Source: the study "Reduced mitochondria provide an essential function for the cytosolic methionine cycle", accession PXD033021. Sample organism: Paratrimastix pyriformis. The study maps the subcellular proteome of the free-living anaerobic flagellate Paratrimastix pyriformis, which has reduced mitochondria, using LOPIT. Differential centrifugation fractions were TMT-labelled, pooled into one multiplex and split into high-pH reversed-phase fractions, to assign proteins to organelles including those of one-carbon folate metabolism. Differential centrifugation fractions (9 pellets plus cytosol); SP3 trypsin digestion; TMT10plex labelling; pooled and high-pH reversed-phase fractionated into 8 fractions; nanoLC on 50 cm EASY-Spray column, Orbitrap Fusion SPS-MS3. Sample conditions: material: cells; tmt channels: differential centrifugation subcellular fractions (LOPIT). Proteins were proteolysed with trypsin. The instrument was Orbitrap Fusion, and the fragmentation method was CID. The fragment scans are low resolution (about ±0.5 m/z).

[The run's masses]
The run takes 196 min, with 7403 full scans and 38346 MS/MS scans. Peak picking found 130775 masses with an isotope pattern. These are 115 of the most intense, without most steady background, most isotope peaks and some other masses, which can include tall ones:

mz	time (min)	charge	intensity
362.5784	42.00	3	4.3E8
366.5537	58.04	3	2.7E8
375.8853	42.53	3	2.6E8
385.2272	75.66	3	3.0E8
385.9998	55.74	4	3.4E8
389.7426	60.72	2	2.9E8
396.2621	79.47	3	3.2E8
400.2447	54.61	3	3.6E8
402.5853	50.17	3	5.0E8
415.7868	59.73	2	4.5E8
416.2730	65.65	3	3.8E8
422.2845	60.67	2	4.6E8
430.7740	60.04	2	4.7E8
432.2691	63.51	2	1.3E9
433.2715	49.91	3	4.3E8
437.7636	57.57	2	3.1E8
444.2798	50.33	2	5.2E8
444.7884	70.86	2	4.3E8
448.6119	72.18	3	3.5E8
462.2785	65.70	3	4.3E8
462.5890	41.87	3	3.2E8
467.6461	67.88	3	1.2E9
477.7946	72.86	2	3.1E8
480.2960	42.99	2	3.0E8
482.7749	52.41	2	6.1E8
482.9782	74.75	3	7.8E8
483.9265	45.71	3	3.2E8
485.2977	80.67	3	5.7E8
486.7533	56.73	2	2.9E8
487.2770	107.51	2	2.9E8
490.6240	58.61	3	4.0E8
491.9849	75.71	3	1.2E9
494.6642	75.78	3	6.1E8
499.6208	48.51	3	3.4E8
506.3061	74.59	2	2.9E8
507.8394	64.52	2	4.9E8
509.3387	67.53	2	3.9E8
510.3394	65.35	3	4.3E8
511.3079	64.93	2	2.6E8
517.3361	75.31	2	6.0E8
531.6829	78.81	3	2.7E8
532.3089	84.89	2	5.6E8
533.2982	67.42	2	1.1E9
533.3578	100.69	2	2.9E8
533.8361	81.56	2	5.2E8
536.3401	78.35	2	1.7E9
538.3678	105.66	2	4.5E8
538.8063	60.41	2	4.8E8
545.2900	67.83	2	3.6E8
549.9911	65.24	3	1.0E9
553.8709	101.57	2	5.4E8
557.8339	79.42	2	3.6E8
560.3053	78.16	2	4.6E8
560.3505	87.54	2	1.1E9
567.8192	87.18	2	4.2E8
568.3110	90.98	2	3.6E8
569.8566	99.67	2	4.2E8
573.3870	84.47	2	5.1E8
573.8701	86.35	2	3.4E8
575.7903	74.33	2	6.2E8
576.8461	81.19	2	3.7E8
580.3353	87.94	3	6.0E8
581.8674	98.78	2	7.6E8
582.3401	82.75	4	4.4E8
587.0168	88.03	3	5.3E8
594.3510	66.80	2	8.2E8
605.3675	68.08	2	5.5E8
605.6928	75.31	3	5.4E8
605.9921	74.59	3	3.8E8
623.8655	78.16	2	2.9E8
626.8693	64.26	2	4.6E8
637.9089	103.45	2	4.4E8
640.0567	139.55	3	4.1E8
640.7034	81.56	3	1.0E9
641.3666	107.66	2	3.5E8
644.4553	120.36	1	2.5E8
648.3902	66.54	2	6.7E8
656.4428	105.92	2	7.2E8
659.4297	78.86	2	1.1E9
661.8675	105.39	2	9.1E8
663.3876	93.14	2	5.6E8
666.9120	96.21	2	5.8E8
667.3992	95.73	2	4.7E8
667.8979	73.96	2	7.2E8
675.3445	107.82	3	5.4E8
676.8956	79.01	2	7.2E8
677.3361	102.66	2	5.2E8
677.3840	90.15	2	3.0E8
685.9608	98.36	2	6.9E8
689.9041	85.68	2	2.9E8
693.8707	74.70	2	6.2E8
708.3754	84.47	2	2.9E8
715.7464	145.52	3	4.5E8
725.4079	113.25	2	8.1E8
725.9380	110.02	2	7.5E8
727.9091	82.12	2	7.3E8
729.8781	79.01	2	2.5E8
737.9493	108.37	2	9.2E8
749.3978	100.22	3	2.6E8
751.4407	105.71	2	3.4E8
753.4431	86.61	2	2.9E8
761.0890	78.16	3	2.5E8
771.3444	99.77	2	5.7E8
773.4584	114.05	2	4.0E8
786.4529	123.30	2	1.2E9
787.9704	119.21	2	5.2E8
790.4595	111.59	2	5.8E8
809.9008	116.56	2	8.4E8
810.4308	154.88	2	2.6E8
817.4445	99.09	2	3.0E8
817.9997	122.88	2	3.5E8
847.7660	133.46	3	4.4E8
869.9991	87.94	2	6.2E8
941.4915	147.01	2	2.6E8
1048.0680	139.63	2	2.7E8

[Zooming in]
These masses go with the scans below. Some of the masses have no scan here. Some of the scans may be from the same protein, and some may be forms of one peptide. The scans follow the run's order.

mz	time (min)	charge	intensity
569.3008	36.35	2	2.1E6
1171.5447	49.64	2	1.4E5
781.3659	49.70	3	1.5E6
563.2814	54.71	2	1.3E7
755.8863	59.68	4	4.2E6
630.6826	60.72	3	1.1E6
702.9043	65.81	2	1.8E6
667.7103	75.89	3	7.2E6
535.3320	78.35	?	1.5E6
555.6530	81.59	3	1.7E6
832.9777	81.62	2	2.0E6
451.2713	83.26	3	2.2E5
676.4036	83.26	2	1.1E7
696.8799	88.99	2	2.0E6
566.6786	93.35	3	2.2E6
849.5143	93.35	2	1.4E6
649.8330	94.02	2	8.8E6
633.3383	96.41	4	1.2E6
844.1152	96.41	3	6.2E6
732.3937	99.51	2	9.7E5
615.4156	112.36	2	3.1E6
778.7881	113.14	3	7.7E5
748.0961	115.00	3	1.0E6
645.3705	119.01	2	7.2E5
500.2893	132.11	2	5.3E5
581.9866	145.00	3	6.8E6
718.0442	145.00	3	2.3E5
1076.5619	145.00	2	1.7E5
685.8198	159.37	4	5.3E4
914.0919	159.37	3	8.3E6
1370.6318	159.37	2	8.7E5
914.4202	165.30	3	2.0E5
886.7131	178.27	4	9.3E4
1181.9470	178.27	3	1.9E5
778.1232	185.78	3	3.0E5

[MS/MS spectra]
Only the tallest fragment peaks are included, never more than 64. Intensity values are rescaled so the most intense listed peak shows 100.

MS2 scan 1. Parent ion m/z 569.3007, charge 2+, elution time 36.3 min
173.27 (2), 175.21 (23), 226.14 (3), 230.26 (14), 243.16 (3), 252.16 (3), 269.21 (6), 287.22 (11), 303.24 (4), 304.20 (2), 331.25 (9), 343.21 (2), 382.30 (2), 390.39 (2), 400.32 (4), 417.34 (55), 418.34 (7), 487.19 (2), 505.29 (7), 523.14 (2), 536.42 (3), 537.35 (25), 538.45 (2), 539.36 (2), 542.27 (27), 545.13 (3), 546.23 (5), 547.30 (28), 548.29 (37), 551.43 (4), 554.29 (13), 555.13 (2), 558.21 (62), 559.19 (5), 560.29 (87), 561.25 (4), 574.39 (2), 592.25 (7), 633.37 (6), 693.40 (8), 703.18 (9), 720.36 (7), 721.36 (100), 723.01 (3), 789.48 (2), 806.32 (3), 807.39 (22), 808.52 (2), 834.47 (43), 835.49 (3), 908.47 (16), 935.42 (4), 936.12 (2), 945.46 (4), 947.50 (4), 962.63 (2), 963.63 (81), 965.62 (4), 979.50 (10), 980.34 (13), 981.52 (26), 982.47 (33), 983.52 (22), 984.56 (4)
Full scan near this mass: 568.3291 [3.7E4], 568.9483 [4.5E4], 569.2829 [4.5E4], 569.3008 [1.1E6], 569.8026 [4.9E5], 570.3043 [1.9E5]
What it could be:
1) [TMT6plex]-TSSSEIER (prob. 99%)
From: RRM domain-containing protein (PAPYR_6800, A0ABQ8UEJ0)
Annotation: {"y1": 175.21, "y2-NH3": 287.22, "a1": 303.24, "y2": 304.20, "b1": 331.25, "a2": 390.39, "y3": 417.34, "b2": 418.34, "b3": 505.29, "prec-H2O(2+)": 560.29, "b4-H2O": 574.39, "b4": 592.25, "y5": 633.37, "a5": 693.40, "y6": 720.36, "b5": 721.36, "y7-H2O": 789.48, "y7": 807.39, "y7 iso1": 808.52, "b6": 834.47, "b6 iso1": 835.49, "b7-H2O": 945.46, "b7": 963.63}

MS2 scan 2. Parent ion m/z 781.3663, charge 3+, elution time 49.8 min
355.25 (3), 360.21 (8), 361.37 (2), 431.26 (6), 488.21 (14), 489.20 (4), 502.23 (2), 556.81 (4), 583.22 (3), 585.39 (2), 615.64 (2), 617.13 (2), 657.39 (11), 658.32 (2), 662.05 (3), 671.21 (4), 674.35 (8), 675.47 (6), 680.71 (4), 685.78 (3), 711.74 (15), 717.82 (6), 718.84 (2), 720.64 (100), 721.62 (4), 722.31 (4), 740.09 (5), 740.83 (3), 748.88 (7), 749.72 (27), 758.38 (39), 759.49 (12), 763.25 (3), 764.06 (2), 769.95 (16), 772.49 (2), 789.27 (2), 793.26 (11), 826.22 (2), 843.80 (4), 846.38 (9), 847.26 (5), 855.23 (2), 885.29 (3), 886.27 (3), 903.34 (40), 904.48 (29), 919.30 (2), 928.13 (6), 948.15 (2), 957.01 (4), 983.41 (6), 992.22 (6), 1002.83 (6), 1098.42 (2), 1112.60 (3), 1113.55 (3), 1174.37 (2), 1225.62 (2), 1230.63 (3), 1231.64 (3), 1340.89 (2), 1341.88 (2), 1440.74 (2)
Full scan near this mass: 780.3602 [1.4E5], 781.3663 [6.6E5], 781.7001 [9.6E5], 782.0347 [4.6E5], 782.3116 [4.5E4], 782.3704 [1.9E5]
What it could be:
1) [TMT6plex]-SNPETPQEGGNVGGDGEGAGQR (prob. 99%)
From: Hypoxia up-regulated protein 1 (PAPYR_1674, A0ABQ8UYX5)
Annotation: {"y3": 360.21, "y3 iso1": 361.37, "y5": 488.21, "y5 iso1": 489.20, "b4": 657.39, "b4 iso1": 658.32, "y7": 674.35, "b12-H2O(2+) or b12-NH3(2+)": 711.74, "b12(2+)": 720.64, "b13(2+)": 748.88, "b5": 758.38, "b5 iso1": 759.49, "y8": 789.27, "y17(2+)": 793.26, "y9": 846.38, "y9 iso1": 847.26, "y10": 903.34, "y10 iso1": 904.48, "b17(2+)": 928.13, "b8": 1112.60, "y14": 1230.63, "y14 iso1": 1231.64}

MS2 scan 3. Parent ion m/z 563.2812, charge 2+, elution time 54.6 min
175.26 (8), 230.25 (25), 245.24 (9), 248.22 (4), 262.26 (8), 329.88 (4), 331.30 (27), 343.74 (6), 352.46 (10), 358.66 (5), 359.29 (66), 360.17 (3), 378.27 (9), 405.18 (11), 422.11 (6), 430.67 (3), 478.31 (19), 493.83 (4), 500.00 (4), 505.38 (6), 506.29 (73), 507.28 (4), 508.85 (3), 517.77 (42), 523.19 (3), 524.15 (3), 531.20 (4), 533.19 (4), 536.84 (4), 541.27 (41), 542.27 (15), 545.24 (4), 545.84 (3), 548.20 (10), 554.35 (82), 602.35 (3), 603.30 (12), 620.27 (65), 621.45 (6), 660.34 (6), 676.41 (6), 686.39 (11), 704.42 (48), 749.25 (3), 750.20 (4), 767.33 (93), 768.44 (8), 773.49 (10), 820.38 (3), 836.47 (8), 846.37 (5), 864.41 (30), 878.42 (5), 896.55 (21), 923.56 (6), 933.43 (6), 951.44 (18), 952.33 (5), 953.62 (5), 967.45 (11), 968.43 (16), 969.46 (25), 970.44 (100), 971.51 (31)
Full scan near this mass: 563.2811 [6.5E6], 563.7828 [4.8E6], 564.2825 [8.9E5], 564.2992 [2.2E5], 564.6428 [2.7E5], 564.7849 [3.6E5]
What it could be:
1) [TMT6plex]-EFPTC[Carbamidomethyl]SR (prob. 99%)
From: Proteasome subunit alpha type (PAPYR_5725, A0ABQ8UI99)
Annotation: {"y1": 175.26, "a1": 331.30, "b1": 359.29, "b1 iso1": 360.17, "y3-NH3": 405.18, "y3": 422.11, "a2": 478.31, "b2": 506.29, "b2 iso1": 507.28, "y4": 523.19, "prec-H2O(2+)": 554.35, "y5-H2O": 602.35, "b3": 603.30, "y5": 620.27, "y5 iso1": 621.45, "a4": 676.41, "b4-H2O": 686.39, "b4": 704.42, "y6-H2O": 749.25, "y6": 767.33, "y6 iso1": 768.44, "a5": 836.47, "b5-H2O": 846.37, "b5": 864.41, "b6-H2O": 933.43, "b6": 951.44, "b6 iso1": 952.33}

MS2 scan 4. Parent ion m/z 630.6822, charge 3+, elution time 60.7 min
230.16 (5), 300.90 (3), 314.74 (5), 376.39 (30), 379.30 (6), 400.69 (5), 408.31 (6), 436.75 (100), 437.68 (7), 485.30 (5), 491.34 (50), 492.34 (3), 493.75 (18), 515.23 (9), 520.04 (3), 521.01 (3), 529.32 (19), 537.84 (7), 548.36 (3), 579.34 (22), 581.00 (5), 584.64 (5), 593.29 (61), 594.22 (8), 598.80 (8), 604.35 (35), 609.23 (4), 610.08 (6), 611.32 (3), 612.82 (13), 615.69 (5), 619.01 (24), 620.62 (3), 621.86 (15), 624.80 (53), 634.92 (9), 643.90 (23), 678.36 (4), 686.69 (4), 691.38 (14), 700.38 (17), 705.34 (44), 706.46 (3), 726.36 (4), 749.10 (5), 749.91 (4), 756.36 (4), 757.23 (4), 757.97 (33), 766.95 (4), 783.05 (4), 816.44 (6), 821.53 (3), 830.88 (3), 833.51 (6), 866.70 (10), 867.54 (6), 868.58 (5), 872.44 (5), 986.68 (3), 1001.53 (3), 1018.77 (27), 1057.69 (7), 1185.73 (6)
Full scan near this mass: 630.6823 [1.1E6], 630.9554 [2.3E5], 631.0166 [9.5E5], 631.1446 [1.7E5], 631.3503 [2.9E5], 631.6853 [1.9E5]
What it could be:
1) [TMT6plex]-RLEEDNAQTIDK[TMT6plex] (prob. 99%)
From: RNA-binding protein Luc7 2 (PAPYR_2228, A0ABQ8UTZ1)
Annotation: {"y1": 376.39, "b4(2+)": 379.30, "b5(2+)": 436.75, "y2": 491.34, "y2 iso1": 492.34, "b6(2+)": 493.75, "b7(2+)": 529.32, "b8(2+)": 593.29, "y3": 604.35, "prec-H2O(3+)": 624.80, "b9-H2O(2+)": 634.92, "b9(2+)": 643.90, "b10-H2O(2+)": 691.38, "b10(2+)": 700.38, "y4": 705.34, "y4 iso1": 706.46, "b11(2+)": 757.97, "y5": 833.51, "b5": 872.44, "b6": 986.68, "y7": 1018.77, "b7": 1057.69, "b8": 1185.73}

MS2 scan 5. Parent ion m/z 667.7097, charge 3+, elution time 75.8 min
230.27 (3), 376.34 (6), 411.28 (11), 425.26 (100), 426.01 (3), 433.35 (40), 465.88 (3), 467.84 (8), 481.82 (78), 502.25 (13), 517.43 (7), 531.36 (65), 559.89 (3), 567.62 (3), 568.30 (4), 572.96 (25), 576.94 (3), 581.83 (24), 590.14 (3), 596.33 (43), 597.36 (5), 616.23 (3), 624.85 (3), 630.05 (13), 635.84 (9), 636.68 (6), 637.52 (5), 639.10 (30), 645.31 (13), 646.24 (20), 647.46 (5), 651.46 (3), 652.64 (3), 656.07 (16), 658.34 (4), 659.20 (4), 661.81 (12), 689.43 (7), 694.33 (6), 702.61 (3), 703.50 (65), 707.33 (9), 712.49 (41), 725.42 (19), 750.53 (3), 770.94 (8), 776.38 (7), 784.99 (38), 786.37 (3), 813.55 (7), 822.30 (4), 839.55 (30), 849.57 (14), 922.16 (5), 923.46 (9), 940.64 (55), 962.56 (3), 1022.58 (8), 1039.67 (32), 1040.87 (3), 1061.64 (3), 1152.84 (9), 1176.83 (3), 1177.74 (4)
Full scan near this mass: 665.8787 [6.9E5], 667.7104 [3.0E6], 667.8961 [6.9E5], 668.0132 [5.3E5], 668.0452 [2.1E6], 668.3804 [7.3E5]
What it could be:
1) [TMT6plex]-SGQPIHIVTNEYGK[TMT6plex] (prob. 99%)
From: Hypoxia up-regulated protein 1 (PAPYR_1674, A0ABQ8UYX5)
Annotation: {"y1": 376.34, "b6(2+)": 425.26, "y2": 433.35, "b7(2+)": 481.82, "b3": 502.25, "b8(2+)": 531.36, "b9-H2O(2+)": 572.96, "y8(2+)": 576.94, "b9(2+)": 581.83, "y3": 596.33, "y3 iso1": 597.36, "b10-H2O(2+)": 630.05, "b10(2+)": 639.10, "y9(2+)": 645.31, "prec-H2O(3+)": 661.81, "b11(2+)": 703.50, "b5": 712.49, "y4": 725.42, "y11(2+)": 750.53, "b12(2+)": 784.99, "b13(2+)": 813.55, "y5": 839.55, "b6": 849.57, "y6-NH3": 923.46, "y6": 940.64, "b7": 962.56, "y7-NH3": 1022.58, "y7": 1039.67, "b8": 1061.64, "y8": 1152.84}

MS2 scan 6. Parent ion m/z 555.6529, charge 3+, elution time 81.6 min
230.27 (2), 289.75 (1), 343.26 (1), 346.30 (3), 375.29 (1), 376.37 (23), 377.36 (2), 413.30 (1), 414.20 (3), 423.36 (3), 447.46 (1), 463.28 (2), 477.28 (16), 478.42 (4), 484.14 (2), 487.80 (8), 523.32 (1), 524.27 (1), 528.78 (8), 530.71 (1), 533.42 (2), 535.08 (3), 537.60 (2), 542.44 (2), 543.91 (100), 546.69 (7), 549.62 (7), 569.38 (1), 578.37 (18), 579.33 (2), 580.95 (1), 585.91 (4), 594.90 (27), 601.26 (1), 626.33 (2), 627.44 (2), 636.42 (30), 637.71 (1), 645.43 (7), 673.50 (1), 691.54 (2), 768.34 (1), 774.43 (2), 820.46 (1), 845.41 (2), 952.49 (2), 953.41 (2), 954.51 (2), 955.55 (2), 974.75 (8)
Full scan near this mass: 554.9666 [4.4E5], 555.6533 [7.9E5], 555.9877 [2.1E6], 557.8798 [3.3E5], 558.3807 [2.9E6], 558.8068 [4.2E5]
What it could be:
1) [TMT6plex]-SIDQTAEITTK[TMT6plex] (prob. 99%)
From: RNA-binding protein Luc7 2 (PAPYR_2228, A0ABQ8UTZ1)
Annotation: {"y4(2+)": 346.30, "y1": 376.37, "y1 iso1": 377.36, "b6-H2O(2+)": 414.20, "b6(2+)": 423.36, "y2": 477.28, "y2 iso1": 478.42, "b7(2+)": 487.80, "b8(2+)": 543.91, "y3": 578.37, "y3 iso1": 579.33, "b9-H2O(2+)": 585.91, "b9(2+)": 594.90, "b10-H2O(2+)": 636.42, "y4": 691.54, "b7": 974.75}

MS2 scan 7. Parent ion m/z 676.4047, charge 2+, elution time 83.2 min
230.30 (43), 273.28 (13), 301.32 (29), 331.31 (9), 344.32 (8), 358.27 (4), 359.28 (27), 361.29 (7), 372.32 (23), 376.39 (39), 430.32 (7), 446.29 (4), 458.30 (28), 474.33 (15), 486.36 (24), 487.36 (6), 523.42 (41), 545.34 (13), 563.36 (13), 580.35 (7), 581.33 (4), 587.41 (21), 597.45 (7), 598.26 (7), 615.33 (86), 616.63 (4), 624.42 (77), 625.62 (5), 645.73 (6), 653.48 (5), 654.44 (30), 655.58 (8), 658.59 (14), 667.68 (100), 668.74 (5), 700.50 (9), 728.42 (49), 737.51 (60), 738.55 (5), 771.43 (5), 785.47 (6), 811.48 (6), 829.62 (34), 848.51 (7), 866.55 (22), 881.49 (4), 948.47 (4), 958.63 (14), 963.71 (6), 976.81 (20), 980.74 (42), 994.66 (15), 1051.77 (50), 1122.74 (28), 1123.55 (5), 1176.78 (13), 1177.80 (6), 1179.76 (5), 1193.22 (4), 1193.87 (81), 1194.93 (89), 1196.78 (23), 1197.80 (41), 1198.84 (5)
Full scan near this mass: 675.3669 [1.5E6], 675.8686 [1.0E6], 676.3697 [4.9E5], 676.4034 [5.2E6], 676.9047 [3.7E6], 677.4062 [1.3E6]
What it could be:
1) [TMT6plex]-AANEITFK[TMT6plex] (prob. 99%)
From: Transmembrane protein (PAPYR_4198, A0ABQ8UMV9)
Annotation: {"a1": 273.28, "b1": 301.32, "a2": 344.32, "y1-H2O": 358.27, "y1-NH3": 359.28, "b2": 372.32, "y1": 376.39, "a3": 458.30, "b3": 486.36, "b3 iso1": 487.36, "y2": 523.42, "a4": 587.41, "b4-H2O": 597.45, "b4": 615.33, "y3": 624.42, "prec-H2O(2+)": 667.68, "a5": 700.50, "b5": 728.42, "y4": 737.51, "y4 iso1": 738.55, "b6-H2O": 811.48, "b6": 829.62, "y5-H2O": 848.51, "y5": 866.55, "b7-H2O": 958.63, "y6": 980.74, "y7": 1051.77}

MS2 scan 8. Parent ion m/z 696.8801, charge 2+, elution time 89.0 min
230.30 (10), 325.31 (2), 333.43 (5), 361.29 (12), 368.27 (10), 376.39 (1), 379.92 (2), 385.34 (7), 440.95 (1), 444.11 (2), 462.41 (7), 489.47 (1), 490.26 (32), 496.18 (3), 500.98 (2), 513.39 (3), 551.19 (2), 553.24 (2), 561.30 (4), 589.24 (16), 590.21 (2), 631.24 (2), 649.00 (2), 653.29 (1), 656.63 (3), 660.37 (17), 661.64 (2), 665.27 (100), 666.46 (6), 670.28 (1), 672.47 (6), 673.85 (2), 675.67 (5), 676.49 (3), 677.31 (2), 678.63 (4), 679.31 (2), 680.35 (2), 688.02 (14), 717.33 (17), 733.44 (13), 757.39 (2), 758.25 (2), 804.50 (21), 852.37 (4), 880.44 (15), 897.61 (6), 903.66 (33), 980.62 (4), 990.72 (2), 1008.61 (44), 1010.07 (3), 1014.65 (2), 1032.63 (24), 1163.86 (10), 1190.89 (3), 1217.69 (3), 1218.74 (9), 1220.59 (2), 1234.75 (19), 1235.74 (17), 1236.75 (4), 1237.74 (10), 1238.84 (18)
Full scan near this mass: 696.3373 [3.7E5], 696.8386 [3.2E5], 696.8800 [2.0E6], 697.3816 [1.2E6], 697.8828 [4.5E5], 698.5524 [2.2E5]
What it could be:
1) [TMT6plex]-MEVAGYQPLR (prob. 99%)
From: Uncharacterized protein (PAPYR_6993, A0ABQ8UHZ0)
Annotation: {"b1": 361.29, "y3-NH3": 368.27, "y3": 385.34, "a2": 462.41, "b2": 490.26, "y4": 513.39, "a3": 561.30, "b3": 589.24, "b3 iso1": 590.21, "b4": 660.37, "prec-H2O(2+)": 688.02, "b5": 717.33, "y6": 733.44, "y7": 804.50, "b6": 880.44, "y8": 903.66, "a7": 980.62, "b7": 1008.61, "y9": 1032.63, "b9": 1218.74}

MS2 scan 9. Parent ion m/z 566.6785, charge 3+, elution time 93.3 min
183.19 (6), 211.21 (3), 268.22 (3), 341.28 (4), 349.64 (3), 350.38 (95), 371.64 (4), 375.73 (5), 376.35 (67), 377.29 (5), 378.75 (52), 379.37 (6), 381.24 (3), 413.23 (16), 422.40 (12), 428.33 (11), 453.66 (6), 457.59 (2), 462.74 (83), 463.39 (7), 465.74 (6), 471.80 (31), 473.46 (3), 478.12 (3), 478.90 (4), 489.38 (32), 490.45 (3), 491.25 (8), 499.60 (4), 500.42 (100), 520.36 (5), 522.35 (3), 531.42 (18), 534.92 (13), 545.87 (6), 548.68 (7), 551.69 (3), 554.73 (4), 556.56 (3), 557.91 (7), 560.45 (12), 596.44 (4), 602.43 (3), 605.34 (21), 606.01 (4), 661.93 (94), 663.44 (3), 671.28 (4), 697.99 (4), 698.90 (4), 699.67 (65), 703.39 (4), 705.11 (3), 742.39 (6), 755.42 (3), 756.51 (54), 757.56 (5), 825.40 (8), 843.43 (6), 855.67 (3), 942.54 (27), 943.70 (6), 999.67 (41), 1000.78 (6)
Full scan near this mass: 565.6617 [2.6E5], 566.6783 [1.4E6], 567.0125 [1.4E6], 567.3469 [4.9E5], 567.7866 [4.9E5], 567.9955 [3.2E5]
What it could be:
1) [TMT6plex]-SPQEATVGPILK[TMT6plex] (prob. 99%)
From: Coenzyme A disulfide reductase (PAPYR_10563, A0ABQ8U5N0)
Annotation: {"y4(2+)": 350.38, "y1": 376.35, "y1 iso1": 377.29, "y5(2+)": 378.75, "b6-H2O(2+)": 413.23, "b6(2+)": 422.40, "y6(2+)": 428.33, "b7-H2O(2+)": 462.74, "b7(2+)": 471.80, "y7(2+)": 478.90, "y2": 489.38, "y2 iso1": 490.45, "b8-H2O(2+)": 491.25, "b8(2+)": 500.42, "y3": 602.43, "b10(2+)": 605.34, "b11(2+)": 661.93, "y4": 699.67, "b5": 742.39, "y5": 756.51, "y5 iso1": 757.56, "b6-H2O": 825.40, "b6": 843.43, "y6": 855.67, "b7": 942.54, "b7 iso1": 943.70, "b8": 999.67, "b8 iso1": 1000.78}

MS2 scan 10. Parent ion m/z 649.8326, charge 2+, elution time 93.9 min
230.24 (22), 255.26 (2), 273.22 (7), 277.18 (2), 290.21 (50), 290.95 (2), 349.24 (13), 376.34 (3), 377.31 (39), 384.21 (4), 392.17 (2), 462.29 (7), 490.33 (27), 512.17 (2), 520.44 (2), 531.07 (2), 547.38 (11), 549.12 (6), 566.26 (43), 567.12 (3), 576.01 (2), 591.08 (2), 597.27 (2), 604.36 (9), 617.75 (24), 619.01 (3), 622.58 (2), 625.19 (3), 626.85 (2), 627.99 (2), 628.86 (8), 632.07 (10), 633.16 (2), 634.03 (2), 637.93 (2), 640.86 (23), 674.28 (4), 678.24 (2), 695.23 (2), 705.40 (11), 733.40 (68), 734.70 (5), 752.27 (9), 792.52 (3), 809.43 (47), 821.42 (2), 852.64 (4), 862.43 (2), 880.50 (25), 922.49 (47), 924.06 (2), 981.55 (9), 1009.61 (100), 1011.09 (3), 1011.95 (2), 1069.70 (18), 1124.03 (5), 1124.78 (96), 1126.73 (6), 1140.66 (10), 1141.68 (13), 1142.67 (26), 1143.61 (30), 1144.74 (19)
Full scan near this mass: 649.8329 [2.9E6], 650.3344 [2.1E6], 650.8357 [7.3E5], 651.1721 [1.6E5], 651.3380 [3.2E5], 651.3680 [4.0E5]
What it could be:
1) [TMT6plex]-FIGGEFEDR (prob. 99%)
From: Coenzyme A disulfide reductase (PAPYR_10563, A0ABQ8U5N0)
Annotation: {"y2-NH3": 273.22, "y2": 290.21, "a1": 349.24, "b1": 377.31, "b2": 490.33, "b3": 547.38, "y4": 566.26, "y4 iso1": 567.12, "b4": 604.36, "prec-H2O(2+)": 640.86, "y5": 695.23, "b5": 733.40, "y6": 752.27, "y7": 809.43, "b6": 880.50, "y8": 922.49, "a7": 981.55, "b7": 1009.61, "b8": 1124.78}

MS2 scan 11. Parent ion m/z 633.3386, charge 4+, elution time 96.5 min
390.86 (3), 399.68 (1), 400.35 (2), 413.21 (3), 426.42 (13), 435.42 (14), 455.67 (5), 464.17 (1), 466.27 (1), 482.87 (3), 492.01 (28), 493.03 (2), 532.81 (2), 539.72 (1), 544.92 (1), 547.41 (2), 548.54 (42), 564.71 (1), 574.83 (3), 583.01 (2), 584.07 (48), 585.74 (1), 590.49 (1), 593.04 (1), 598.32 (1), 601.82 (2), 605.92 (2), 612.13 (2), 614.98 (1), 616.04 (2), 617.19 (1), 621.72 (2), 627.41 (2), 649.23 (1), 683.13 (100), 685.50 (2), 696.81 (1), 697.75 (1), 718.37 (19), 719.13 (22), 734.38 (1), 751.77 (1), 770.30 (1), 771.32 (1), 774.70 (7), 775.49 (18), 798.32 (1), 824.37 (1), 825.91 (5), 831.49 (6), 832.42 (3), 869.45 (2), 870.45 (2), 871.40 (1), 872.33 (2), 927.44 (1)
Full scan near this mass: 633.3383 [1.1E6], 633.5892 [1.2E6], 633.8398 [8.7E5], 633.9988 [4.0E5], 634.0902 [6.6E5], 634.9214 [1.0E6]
What it could be:
1) [TMT6plex]-VAPAETALLAPGEQC[Carbamidomethyl]HPDVVAR (prob. 90%)
From: Hypoxia up-regulated protein 1 (PAPYR_1674, A0ABQ8UYX5)
Annotation: {"y4-H2O or b7-H2O(2+)": 426.42, "b7(2+)": 435.42, "y12(3+)": 455.67, "b8(2+)": 492.01, "b9(2+)": 548.54, "b10(2+)": 584.07, "y17(3+)": 612.13, "y12(2+)": 683.13, "y13(2+)": 718.37, "y15(2+)": 831.49}

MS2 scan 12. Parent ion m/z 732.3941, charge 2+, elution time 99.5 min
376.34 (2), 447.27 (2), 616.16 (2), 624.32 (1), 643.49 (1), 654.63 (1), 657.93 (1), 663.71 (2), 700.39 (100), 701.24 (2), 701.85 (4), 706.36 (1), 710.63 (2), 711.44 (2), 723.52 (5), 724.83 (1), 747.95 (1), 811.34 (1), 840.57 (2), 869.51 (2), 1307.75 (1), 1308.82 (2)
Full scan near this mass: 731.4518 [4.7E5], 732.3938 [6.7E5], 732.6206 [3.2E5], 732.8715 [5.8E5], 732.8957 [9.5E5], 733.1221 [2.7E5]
What it could be:
1) [TMT6plex]-GFC[Carbamidomethyl]FVTM[Oxidation]K[TMT6plex] (prob. 90%)
From: RRM domain-containing protein (PAPYR_6800, A0ABQ8UEJ0)
Annotation: {"y1": 376.34}

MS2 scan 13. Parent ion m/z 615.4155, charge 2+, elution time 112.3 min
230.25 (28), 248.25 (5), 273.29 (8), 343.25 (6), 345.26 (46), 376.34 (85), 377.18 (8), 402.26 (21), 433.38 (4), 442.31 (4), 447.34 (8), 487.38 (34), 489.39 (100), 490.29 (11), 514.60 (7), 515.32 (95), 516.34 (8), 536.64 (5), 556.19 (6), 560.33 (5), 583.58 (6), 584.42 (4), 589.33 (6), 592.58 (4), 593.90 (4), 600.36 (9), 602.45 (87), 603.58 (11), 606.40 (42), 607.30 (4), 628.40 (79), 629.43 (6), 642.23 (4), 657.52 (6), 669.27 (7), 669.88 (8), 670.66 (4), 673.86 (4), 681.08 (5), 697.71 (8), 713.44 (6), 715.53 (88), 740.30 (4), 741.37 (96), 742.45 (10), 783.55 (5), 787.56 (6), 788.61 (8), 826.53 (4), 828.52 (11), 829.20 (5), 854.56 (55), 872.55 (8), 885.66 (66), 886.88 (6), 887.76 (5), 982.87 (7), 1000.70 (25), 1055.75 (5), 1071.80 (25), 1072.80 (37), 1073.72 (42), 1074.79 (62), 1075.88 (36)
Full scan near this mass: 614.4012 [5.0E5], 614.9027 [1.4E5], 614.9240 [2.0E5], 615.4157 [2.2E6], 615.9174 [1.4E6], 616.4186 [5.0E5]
What it could be:
1) [TMT6plex]-N[Deamidated]GLLIIK[TMT6plex] (prob. 99%)
From: Coenzyme A disulfide reductase (PAPYR_10563, A0ABQ8U5N0)
Annotation: {"b1": 345.26, "y1": 376.34, "y1 iso1": 377.18, "b2": 402.26, "a3": 487.38, "y2": 489.39, "y2 iso1": 490.29, "b3": 515.32, "b3 iso1": 516.34, "a4": 600.36, "y3": 602.45, "y3 iso1": 603.58, "prec-H2O(2+)": 606.40, "b4": 628.40, "b4 iso1": 629.43, "y4": 715.53, "b5": 741.37, "b5 iso1": 742.45, "a6": 826.53, "y5": 828.52, "b6": 854.56, "y6": 885.66}

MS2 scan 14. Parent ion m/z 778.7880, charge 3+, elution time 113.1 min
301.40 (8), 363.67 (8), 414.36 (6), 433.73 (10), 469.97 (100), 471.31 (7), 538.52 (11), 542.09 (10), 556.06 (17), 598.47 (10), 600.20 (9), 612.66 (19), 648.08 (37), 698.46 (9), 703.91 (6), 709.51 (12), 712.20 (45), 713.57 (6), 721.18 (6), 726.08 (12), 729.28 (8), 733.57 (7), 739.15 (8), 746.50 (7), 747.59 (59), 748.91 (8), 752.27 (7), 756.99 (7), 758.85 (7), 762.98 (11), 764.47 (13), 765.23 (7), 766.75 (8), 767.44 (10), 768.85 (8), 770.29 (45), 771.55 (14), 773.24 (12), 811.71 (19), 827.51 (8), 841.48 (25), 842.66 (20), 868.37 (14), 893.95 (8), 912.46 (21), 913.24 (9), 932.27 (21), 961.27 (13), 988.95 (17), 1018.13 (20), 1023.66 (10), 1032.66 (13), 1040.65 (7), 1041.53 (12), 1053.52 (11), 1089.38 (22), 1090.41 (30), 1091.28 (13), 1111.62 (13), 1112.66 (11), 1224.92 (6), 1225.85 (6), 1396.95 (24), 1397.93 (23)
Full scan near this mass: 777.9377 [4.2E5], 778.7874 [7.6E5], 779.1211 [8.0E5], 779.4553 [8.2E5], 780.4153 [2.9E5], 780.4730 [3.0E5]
What it could be:
1) [TMT6plex]-AIGVRPDTAIAQAAGLQLSPR (prob. 99%)
From: Coenzyme A disulfide reductase (PAPYR_10563, A0ABQ8U5N0)
Annotation: {"b1": 301.40, "b5(2+)": 363.67, "b2": 414.36, "b7(2+)": 469.97, "b3": 471.31, "b9(2+)": 556.06, "y5": 600.20, "b10(2+) or y12(2+)": 612.66, "b11(2+)": 648.08, "b5-NH3": 709.51, "b12(2+)": 712.20, "y6": 713.57, "b13(2+)": 747.59, "y7": 770.29, "b15(2+)": 811.71, "y8": 841.48, "b16(2+)": 868.37, "y9": 912.46, "b17(2+)": 932.27, "y19(2+)": 961.27, "b18(2+)": 988.95, "y10": 1040.65, "y11": 1111.62, "y11 iso1": 1112.66, "y12": 1224.92, "y12 iso1": 1225.85, "y14": 1396.95, "y14 iso1": 1397.93}

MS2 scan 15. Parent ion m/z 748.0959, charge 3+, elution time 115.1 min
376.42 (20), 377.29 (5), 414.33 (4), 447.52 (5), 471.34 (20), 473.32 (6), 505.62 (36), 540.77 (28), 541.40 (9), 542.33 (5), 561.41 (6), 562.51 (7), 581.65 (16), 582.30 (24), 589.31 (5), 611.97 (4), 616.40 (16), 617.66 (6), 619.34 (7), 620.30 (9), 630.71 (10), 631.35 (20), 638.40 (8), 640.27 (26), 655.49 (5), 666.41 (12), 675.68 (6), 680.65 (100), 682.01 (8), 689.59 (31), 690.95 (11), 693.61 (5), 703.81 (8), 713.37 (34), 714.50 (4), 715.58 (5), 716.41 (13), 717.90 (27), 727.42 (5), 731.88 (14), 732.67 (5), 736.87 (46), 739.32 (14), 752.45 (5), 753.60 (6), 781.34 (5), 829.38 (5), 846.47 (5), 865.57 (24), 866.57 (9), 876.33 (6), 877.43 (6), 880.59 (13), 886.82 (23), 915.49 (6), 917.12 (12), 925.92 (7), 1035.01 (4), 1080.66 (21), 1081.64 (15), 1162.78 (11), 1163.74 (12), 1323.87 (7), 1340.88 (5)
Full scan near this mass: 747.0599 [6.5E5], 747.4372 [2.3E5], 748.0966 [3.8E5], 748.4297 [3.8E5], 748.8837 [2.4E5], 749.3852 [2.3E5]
What it could be:
1) [TMT6plex]-THDVVLDAPTVLPLAGPAAR (prob. 99%)
From: Coenzyme A disulfide reductase (PAPYR_10563, A0ABQ8U5N0)
Annotation: {"y4": 414.33, "y5": 471.34, "b7(2+)": 505.62, "b8(2+)": 540.77, "y12(2+)": 582.30, "y13(2+)": 617.66, "y7-NH3 or y19(3+)": 638.40, "b10(2+)": 640.27, "y7": 655.49, "b11-H2O(2+)": 680.65, "b11(2+)": 689.59, "y15(2+)": 731.88, "b12-H2O(2+)": 736.87, "y8": 752.45, "y9": 865.57, "y9 iso1": 866.57, "b15(2+)": 886.82, "b8": 1080.66, "b8 iso1": 1081.64, "y12": 1162.78}

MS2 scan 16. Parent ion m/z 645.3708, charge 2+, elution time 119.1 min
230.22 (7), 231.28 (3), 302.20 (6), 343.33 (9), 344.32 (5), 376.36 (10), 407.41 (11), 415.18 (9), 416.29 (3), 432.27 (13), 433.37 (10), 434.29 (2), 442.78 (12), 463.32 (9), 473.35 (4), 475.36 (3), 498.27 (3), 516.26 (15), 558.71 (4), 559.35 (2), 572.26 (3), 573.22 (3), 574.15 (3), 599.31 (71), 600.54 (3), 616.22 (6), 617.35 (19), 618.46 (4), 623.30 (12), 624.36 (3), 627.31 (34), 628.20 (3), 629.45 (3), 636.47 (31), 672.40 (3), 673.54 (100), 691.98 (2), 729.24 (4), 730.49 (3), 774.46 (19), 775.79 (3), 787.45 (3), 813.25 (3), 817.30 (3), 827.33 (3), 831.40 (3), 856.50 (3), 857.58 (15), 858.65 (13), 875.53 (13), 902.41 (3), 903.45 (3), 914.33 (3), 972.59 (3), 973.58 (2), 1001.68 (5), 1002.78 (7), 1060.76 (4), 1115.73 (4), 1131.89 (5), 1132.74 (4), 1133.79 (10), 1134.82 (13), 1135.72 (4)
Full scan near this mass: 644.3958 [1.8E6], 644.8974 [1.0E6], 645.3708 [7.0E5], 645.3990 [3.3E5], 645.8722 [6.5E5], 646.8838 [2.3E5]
What it could be:
1) [Acetyl]-MQITTPISK[TMT6plex] (prob. 99%)
From: Integral membrane protein (PAPYR_6444, A0ABQ8UJP0)
Annotation: {"b2": 302.20, "y1": 376.36, "b3": 415.18, "b3 iso1": 416.29, "y2": 463.32, "b4-H2O": 498.27, "b4": 516.26, "b5-H2O": 599.31, "b5": 617.35, "b5 iso1": 618.46, "prec-H2O(2+)": 636.47, "y4": 673.54, "y5": 774.46, "b7": 827.33, "y6-H2O": 857.58, "y6": 875.53, "b8": 914.33}

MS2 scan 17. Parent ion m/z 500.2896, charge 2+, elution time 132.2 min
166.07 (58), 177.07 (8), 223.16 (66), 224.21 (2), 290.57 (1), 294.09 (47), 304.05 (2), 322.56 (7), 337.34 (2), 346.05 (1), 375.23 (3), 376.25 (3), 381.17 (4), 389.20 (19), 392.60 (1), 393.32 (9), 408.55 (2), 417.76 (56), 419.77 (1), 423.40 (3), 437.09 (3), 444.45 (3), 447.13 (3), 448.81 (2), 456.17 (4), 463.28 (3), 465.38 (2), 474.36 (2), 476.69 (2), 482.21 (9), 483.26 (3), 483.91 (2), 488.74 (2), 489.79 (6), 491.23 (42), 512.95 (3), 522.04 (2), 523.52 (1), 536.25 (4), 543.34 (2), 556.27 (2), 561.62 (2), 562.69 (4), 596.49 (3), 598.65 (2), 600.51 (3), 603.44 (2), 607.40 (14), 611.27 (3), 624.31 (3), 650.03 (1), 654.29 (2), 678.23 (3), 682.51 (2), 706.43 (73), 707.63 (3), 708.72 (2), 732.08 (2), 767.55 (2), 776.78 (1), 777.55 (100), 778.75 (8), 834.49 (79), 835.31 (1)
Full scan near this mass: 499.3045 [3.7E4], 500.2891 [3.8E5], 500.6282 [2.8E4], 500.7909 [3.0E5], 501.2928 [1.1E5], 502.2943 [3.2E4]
What it could be:
1) [TMT6plex]-TLYVAGF (prob. 98%)
From: RRM domain-containing protein (PAPYR_6800, A0ABQ8UEJ0)
Annotation: {"y1": 166.07, "y2": 223.16, "y3": 294.09, "y4-H2O": 375.23, "y4": 393.32, "b2": 444.45, "prec-H2O(2+)": 491.23, "b3": 607.40, "b4": 706.43, "b4 iso1": 707.63, "b5": 777.55, "b6": 834.49, "b6 iso1": 835.31}

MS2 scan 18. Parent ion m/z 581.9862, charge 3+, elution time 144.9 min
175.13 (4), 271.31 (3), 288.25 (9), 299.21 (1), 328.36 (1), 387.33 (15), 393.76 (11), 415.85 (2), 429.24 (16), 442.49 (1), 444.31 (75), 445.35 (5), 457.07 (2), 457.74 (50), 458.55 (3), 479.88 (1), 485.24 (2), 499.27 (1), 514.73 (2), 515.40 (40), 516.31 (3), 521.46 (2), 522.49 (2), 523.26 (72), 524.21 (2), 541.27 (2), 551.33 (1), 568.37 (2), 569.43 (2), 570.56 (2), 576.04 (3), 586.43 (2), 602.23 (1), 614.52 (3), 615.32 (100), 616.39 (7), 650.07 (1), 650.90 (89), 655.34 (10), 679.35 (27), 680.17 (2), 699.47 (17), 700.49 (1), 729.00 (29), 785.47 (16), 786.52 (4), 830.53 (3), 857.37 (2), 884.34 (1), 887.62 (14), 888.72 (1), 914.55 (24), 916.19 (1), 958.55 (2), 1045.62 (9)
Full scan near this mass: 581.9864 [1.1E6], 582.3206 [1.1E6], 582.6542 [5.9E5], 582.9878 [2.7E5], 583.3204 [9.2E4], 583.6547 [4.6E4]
What it could be:
1) [TMT6plex]-DPVNMAGMLAAGVLR (prob. 99%)
From: Coenzyme A disulfide reductase (PAPYR_10563, A0ABQ8U5N0)
Annotation: {"y1": 175.13, "y2": 288.25, "y3": 387.33, "b5(2+)": 393.76, "y8(2+)": 415.85, "b6(2+)": 429.24, "y4": 444.31, "y4 iso1": 445.35, "b7(2+)": 457.74, "y5": 515.40, "y5 iso1": 516.31, "b8(2+)": 523.26, "prec-H2O(3+)": 576.04, "b10(2+)": 615.32, "b11(2+)": 650.90, "b4": 655.34, "b12(2+)": 679.35, "y7": 699.47, "y7 iso1": 700.49, "b13(2+)": 729.00, "b14(2+)": 785.47, "y8": 830.53, "y9": 887.62, "y9 iso1": 888.72, "b7": 914.55, "y10": 958.55, "b8": 1045.62}

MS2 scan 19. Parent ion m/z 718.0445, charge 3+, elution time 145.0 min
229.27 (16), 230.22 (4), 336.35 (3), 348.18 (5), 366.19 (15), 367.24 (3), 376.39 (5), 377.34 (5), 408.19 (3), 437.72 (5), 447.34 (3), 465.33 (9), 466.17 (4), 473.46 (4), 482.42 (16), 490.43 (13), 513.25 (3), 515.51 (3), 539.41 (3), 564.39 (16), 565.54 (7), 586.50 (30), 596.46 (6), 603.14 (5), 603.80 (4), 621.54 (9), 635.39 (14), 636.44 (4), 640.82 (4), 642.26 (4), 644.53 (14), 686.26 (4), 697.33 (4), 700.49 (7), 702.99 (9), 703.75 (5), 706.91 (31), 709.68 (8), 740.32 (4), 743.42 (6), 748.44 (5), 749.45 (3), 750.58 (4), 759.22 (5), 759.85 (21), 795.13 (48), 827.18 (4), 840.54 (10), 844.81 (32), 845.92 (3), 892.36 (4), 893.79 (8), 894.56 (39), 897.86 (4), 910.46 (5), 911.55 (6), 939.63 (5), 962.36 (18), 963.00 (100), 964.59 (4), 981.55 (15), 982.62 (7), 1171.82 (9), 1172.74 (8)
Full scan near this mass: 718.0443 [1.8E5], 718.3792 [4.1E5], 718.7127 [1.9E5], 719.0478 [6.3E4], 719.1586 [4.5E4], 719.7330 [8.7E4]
What it could be:
1) [TMT6plex]-FEDTSTAPYYLAVVHPL (prob. 99%)
From: RRM domain-containing protein (PAPYR_6800, A0ABQ8UEJ0)
Annotation: {"y2": 229.27, "y3": 366.19, "y3 iso1": 367.24, "y4": 465.33, "y5": 564.39, "y5 iso1": 565.54, "y10(2+)": 586.50, "b9(2+) or b3": 621.54, "y6": 635.39, "y6 iso1": 636.44, "b10(2+)": 702.99, "y13-H2O(2+)": 706.91, "y7": 748.44, "y7 iso1": 749.45, "b11(2+)": 759.85, "b12(2+)": 795.13, "b13(2+)": 844.81, "b6": 910.46, "y8": 911.55, "b15(2+)": 962.36, "b7": 981.55, "b7 iso1": 982.62, "y10": 1171.82}

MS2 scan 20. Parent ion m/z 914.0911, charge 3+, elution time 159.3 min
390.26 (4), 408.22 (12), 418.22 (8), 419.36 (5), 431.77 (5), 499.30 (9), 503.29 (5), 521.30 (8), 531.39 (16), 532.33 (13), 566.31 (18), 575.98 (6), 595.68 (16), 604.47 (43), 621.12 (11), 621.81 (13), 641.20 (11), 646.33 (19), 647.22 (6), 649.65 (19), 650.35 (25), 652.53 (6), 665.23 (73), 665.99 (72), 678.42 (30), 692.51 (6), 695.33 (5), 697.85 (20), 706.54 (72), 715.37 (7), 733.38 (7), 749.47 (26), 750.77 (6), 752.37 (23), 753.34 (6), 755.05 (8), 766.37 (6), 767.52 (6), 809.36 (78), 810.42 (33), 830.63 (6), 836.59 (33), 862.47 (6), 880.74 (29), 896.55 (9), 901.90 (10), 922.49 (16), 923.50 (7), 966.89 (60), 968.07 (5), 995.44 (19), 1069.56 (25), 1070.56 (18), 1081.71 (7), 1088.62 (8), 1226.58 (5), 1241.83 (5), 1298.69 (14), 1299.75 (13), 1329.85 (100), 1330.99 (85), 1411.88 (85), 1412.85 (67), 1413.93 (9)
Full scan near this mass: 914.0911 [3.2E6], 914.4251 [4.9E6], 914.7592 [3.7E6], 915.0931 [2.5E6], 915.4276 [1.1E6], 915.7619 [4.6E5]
Compared with scan 10, the neutral mass is about 1441.60 Da heavier. Shared peaks include that scan's y4, y5, y6, y7 and y8.
What it could be:
1) [TMT6plex]-GPDFSFSNC[Carbamidomethyl]GLPYFIGGEFEDR (prob. 99%)
From: Coenzyme A disulfide reductase (PAPYR_10563, A0ABQ8U5N0)
Annotation: {"b3": 499.30, "y4": 566.31, "b4": 646.33, "b4 iso1": 647.22, "y11(2+)": 665.23, "y5": 695.33, "b11(2+)": 706.54, "b5-H2O": 715.37, "b5": 733.38, "y6": 752.37, "y6 iso1": 753.34, "b12(2+)": 755.05, "y7": 809.36, "y7 iso1": 810.42, "y14(2+)": 830.63, "b13(2+)": 836.59, "b6-H2O": 862.47, "y8": 922.49, "y8 iso1": 923.50, "b15(2+)": 966.89, "b16(2+) or y17-H2O(2+)": 995.44, "y9": 1069.56, "y9 iso1": 1070.56, "b8": 1081.71, "b10": 1298.69, "b10 iso1": 1299.75, "y11": 1329.85, "y11 iso1": 1330.99}

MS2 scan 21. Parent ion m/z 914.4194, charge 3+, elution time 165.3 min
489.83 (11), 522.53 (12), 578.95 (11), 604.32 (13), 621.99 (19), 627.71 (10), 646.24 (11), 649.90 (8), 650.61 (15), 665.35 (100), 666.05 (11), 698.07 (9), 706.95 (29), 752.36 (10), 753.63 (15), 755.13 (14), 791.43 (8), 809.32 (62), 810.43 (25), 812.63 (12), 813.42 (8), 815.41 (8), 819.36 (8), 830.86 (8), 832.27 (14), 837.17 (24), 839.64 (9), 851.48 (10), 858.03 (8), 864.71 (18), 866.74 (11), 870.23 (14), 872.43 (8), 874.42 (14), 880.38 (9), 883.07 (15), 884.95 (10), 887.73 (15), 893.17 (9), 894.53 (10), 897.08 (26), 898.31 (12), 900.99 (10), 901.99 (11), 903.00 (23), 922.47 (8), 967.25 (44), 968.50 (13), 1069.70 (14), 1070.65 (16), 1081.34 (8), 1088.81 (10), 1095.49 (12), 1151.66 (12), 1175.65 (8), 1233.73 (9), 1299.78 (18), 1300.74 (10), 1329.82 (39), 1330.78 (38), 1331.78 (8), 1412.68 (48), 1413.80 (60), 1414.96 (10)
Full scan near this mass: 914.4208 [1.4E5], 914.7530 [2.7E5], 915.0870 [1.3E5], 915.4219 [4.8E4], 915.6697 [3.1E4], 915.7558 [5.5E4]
Compared with scan 20, this peptide measures about 0.98 Da heavier. Recurring here: scan 20's b15(2+), y6, y7, y8, y9, y11, y11(2+) and y14(2+).
What it could be:
1) [TMT6plex]-GPDFSFSN[Deamidated]C[Carbamidomethyl]GLPYFIGGEFEDR (prob. 55%)
From: Coenzyme A disulfide reductase (PAPYR_10563, A0ABQ8U5N0), if the peptide is right
Annotation: {"y11(2+)": 665.35, "b11-H2O(2+)": 698.07, "b11(2+)": 706.95, "y6": 752.36, "y7-H2O": 791.43, "y7": 809.32, "y7 iso1": 810.43, "y14(2+)": 830.86, "b13(2+)": 837.17, "b6": 880.38, "y8": 922.47, "b15(2+)": 967.25, "y9": 1069.70, "b18(2+)": 1088.81, "b10": 1299.78, "b10 iso1": 1300.74, "y11": 1329.82, "y11 iso1": 1330.78, "b11": 1412.68}

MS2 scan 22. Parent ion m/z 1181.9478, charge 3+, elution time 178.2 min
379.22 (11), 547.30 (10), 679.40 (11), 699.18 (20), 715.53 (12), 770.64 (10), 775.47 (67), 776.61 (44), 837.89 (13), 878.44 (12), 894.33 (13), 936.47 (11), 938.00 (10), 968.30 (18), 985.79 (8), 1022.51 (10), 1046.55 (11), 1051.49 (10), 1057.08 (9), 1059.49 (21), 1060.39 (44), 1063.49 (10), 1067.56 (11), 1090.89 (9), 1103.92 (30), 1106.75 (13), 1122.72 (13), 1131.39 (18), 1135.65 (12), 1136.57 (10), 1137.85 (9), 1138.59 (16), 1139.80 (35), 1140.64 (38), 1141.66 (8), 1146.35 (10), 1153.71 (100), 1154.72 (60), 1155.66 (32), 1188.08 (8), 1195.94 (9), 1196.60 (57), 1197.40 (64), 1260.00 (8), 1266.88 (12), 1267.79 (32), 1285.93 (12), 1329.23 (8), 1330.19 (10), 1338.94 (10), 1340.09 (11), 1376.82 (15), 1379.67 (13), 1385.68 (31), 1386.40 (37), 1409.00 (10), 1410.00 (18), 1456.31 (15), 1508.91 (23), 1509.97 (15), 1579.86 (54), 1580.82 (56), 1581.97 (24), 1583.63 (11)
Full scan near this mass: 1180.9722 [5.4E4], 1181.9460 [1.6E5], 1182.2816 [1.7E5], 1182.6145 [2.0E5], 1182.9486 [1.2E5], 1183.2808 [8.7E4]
What it could be:
1) [TMT6plex]-QSAYGTVGEGSLEAPGAMTVAALPAPLPPAAYGSL (prob. 90%)
From: Uncharacterized protein (PAPYR_6993, A0ABQ8UHZ0)
Annotation: {"b4": 679.40, "y8": 775.47, "y8 iso1": 776.61, "b7": 936.47, "y10": 985.79, "b9": 1122.72, "y12-H2O": 1135.65, "y12-H2O iso1": 1136.57, "b22(2+)": 1139.80, "y12": 1153.71, "y12 iso1": 1154.72, "b23(2+)": 1196.60, "y13": 1266.88, "b12": 1379.67, "b27(2+)": 1385.68, "y15": 1409.00, "b13 or b30-H2O(2+)": 1508.91, "b14": 1579.86, "b14 iso1": 1580.82}

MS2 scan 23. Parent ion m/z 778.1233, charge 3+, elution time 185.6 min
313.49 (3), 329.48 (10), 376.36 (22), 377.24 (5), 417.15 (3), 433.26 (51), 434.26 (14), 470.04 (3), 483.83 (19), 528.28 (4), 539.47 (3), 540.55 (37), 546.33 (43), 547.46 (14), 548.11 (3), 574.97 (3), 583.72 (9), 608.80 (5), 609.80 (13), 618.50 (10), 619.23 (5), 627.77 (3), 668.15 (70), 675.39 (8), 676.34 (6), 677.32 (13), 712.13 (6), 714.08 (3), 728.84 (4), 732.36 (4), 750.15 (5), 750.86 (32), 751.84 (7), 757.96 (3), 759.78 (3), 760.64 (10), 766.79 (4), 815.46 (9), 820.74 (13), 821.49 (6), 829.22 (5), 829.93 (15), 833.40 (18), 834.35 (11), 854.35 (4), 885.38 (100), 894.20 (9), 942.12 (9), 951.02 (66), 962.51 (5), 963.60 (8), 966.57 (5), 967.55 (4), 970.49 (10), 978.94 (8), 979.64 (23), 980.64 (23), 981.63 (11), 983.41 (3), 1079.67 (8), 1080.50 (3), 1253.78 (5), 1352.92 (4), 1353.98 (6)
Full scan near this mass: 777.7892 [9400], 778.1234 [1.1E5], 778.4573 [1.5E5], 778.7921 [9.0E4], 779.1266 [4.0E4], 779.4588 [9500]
What it could be:
1) [TMT6plex]-VPAVQEILSSVFGTELGK[TMT6plex] (prob. 99%)
From: Hypoxia up-regulated protein 1 (PAPYR_1674, A0ABQ8UYX5)
Annotation: {"b1 or y4-H2O(2+)": 329.48, "y1": 376.36, "y1 iso1": 377.24, "y2": 433.26, "y2 iso1": 434.26, "b7(2+)": 483.83, "y8(2+) or b8(2+)": 540.55, "y3": 546.33, "y3 iso1": 547.46, "y9(2+) or b9(2+)": 583.72, "b10-H2O(2+) or y10-H2O(2+)": 618.50, "b11-H2O(2+)": 668.15, "y4": 675.39, "b11(2+)": 677.32, "b12(2+)": 750.86, "y6-H2O": 815.46, "b14-H2O(2+)": 820.74, "b14(2+)": 829.93, "y6": 833.40, "y6 iso1": 834.35, "b15-H2O(2+)": 885.38, "b15(2+)": 894.20, "b16(2+)": 951.02, "y7-H2O": 962.51, "y7-NH3": 963.60, "b7": 966.57, "b7 iso1": 967.55, "b11": 1352.92}

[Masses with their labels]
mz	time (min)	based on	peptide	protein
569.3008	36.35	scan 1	[TMT6plex]-TSSSEIER	RRM domain-containing protein (A0ABQ8UEJ0)
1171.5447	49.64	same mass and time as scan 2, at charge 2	[TMT6plex]-SNPETPQEGGNVGGDGEGAGQR	Hypoxia up-regulated protein 1 (A0ABQ8UYX5)
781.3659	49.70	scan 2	[TMT6plex]-SNPETPQEGGNVGGDGEGAGQR	Hypoxia up-regulated protein 1 (A0ABQ8UYX5)
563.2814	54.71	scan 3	[TMT6plex]-EFPTC[Carbamidomethyl]SR	Proteasome subunit alpha type (A0ABQ8UI99)
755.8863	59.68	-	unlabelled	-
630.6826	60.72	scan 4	[TMT6plex]-RLEEDNAQTIDK[TMT6plex]	RNA-binding protein Luc7 2 (A0ABQ8UTZ1)
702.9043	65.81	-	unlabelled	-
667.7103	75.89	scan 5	[TMT6plex]-SGQPIHIVTNEYGK[TMT6plex]	Hypoxia up-regulated protein 1 (A0ABQ8UYX5)
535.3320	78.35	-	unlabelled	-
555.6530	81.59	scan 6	[TMT6plex]-SIDQTAEITTK[TMT6plex]	RNA-binding protein Luc7 2 (A0ABQ8UTZ1)
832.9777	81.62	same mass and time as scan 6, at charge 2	[TMT6plex]-SIDQTAEITTK[TMT6plex]	RNA-binding protein Luc7 2 (A0ABQ8UTZ1)
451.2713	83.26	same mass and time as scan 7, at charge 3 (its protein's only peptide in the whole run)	[TMT6plex]-AANEITFK[TMT6plex]	Transmembrane protein (A0ABQ8UMV9) (rests on one peptide)
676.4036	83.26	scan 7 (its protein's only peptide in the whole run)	[TMT6plex]-AANEITFK[TMT6plex]	Transmembrane protein (A0ABQ8UMV9) (rests on one peptide)
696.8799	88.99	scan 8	[TMT6plex]-MEVAGYQPLR	Uncharacterized protein (A0ABQ8UHZ0)
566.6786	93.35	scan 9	[TMT6plex]-SPQEATVGPILK[TMT6plex]	Coenzyme A disulfide reductase (A0ABQ8U5N0)
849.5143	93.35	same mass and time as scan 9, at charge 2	[TMT6plex]-SPQEATVGPILK[TMT6plex]	Coenzyme A disulfide reductase (A0ABQ8U5N0)
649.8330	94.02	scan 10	[TMT6plex]-FIGGEFEDR	Coenzyme A disulfide reductase (A0ABQ8U5N0)
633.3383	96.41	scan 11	[TMT6plex]-VAPAETALLAPGEQC[Carbamidomethyl]HPDVVAR	Hypoxia up-regulated protein 1 (A0ABQ8UYX5)
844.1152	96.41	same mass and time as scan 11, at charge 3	[TMT6plex]-VAPAETALLAPGEQC[Carbamidomethyl]HPDVVAR	Hypoxia up-regulated protein 1 (A0ABQ8UYX5)
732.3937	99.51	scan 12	[TMT6plex]-GFC[Carbamidomethyl]FVTM[Oxidation]K[TMT6plex]	RRM domain-containing protein (A0ABQ8UEJ0)
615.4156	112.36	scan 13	[TMT6plex]-N[Deamidated]GLLIIK[TMT6plex]	Coenzyme A disulfide reductase (A0ABQ8U5N0)
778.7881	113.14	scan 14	[TMT6plex]-AIGVRPDTAIAQAAGLQLSPR	Coenzyme A disulfide reductase (A0ABQ8U5N0)
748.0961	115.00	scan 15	[TMT6plex]-THDVVLDAPTVLPLAGPAAR	Coenzyme A disulfide reductase (A0ABQ8U5N0)
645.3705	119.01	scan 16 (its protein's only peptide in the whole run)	[Acetyl]-MQITTPISK[TMT6plex]	Integral membrane protein (A0ABQ8UJP0) (rests on one peptide)
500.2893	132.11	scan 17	[TMT6plex]-TLYVAGF	RRM domain-containing protein (A0ABQ8UEJ0)
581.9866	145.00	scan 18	[TMT6plex]-DPVNMAGMLAAGVLR	Coenzyme A disulfide reductase (A0ABQ8U5N0)
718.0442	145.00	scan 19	[TMT6plex]-FEDTSTAPYYLAVVHPL	RRM domain-containing protein (A0ABQ8UEJ0)
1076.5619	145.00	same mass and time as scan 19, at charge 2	[TMT6plex]-FEDTSTAPYYLAVVHPL	RRM domain-containing protein (A0ABQ8UEJ0)
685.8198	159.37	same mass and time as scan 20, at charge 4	[TMT6plex]-GPDFSFSNC[Carbamidomethyl]GLPYFIGGEFEDR	Coenzyme A disulfide reductase (A0ABQ8U5N0)
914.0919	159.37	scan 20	[TMT6plex]-GPDFSFSNC[Carbamidomethyl]GLPYFIGGEFEDR	Coenzyme A disulfide reductase (A0ABQ8U5N0)
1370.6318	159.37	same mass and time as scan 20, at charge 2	[TMT6plex]-GPDFSFSNC[Carbamidomethyl]GLPYFIGGEFEDR	Coenzyme A disulfide reductase (A0ABQ8U5N0)
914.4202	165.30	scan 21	[TMT6plex]-GPDFSFSN[Deamidated]C[Carbamidomethyl]GLPYFIGGEFEDR (uncertain)	Coenzyme A disulfide reductase (A0ABQ8U5N0), if the peptide is right
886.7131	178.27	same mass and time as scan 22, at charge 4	[TMT6plex]-QSAYGTVGEGSLEAPGAMTVAALPAPLPPAAYGSL	Uncharacterized protein (A0ABQ8UHZ0)
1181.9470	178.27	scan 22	[TMT6plex]-QSAYGTVGEGSLEAPGAMTVAALPAPLPPAAYGSL	Uncharacterized protein (A0ABQ8UHZ0)
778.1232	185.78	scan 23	[TMT6plex]-VPAVQEILSSVFGTELGK[TMT6plex]	Hypoxia up-regulated protein 1 (A0ABQ8UYX5)

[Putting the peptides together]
- Scans 1, 12, 17 and 19: 4 peptides of RRM domain-containing protein (PAPYR_6800, A0ABQ8UEJ0). These scans cover residues 39-55, 437-443, 447-454 and 478-485 of its 1067 residues.
- Scans 2, 5, 11 and 23: 4 peptides of Hypoxia up-regulated protein 1 (PAPYR_1674, A0ABQ8UYX5). These scans cover residues 37-50, 329-350, 452-469 and 1057-1078 of its 1278 residues.
- Scans 4 and 6: 2 peptides of RNA-binding protein Luc7 2 (PAPYR_2228, A0ABQ8UTZ1). These scans cover residues 105-127 of its 267 residues.
- Scans 8 and 22: 2 peptides of Uncharacterized protein (PAPYR_6993, A0ABQ8UHZ0). These scans cover residues 19-28 and 122-156 of its 156 residues.
- Scans 9, 10, 13, 14, 15, 18 and 20: 7 peptides of Coenzyme A disulfide reductase (PAPYR_10563, A0ABQ8U5N0). These scans cover residues 39-67, 304-324, 349-368, 498-512 and 534-545 of its 647 residues. Scan 21 may belong here too.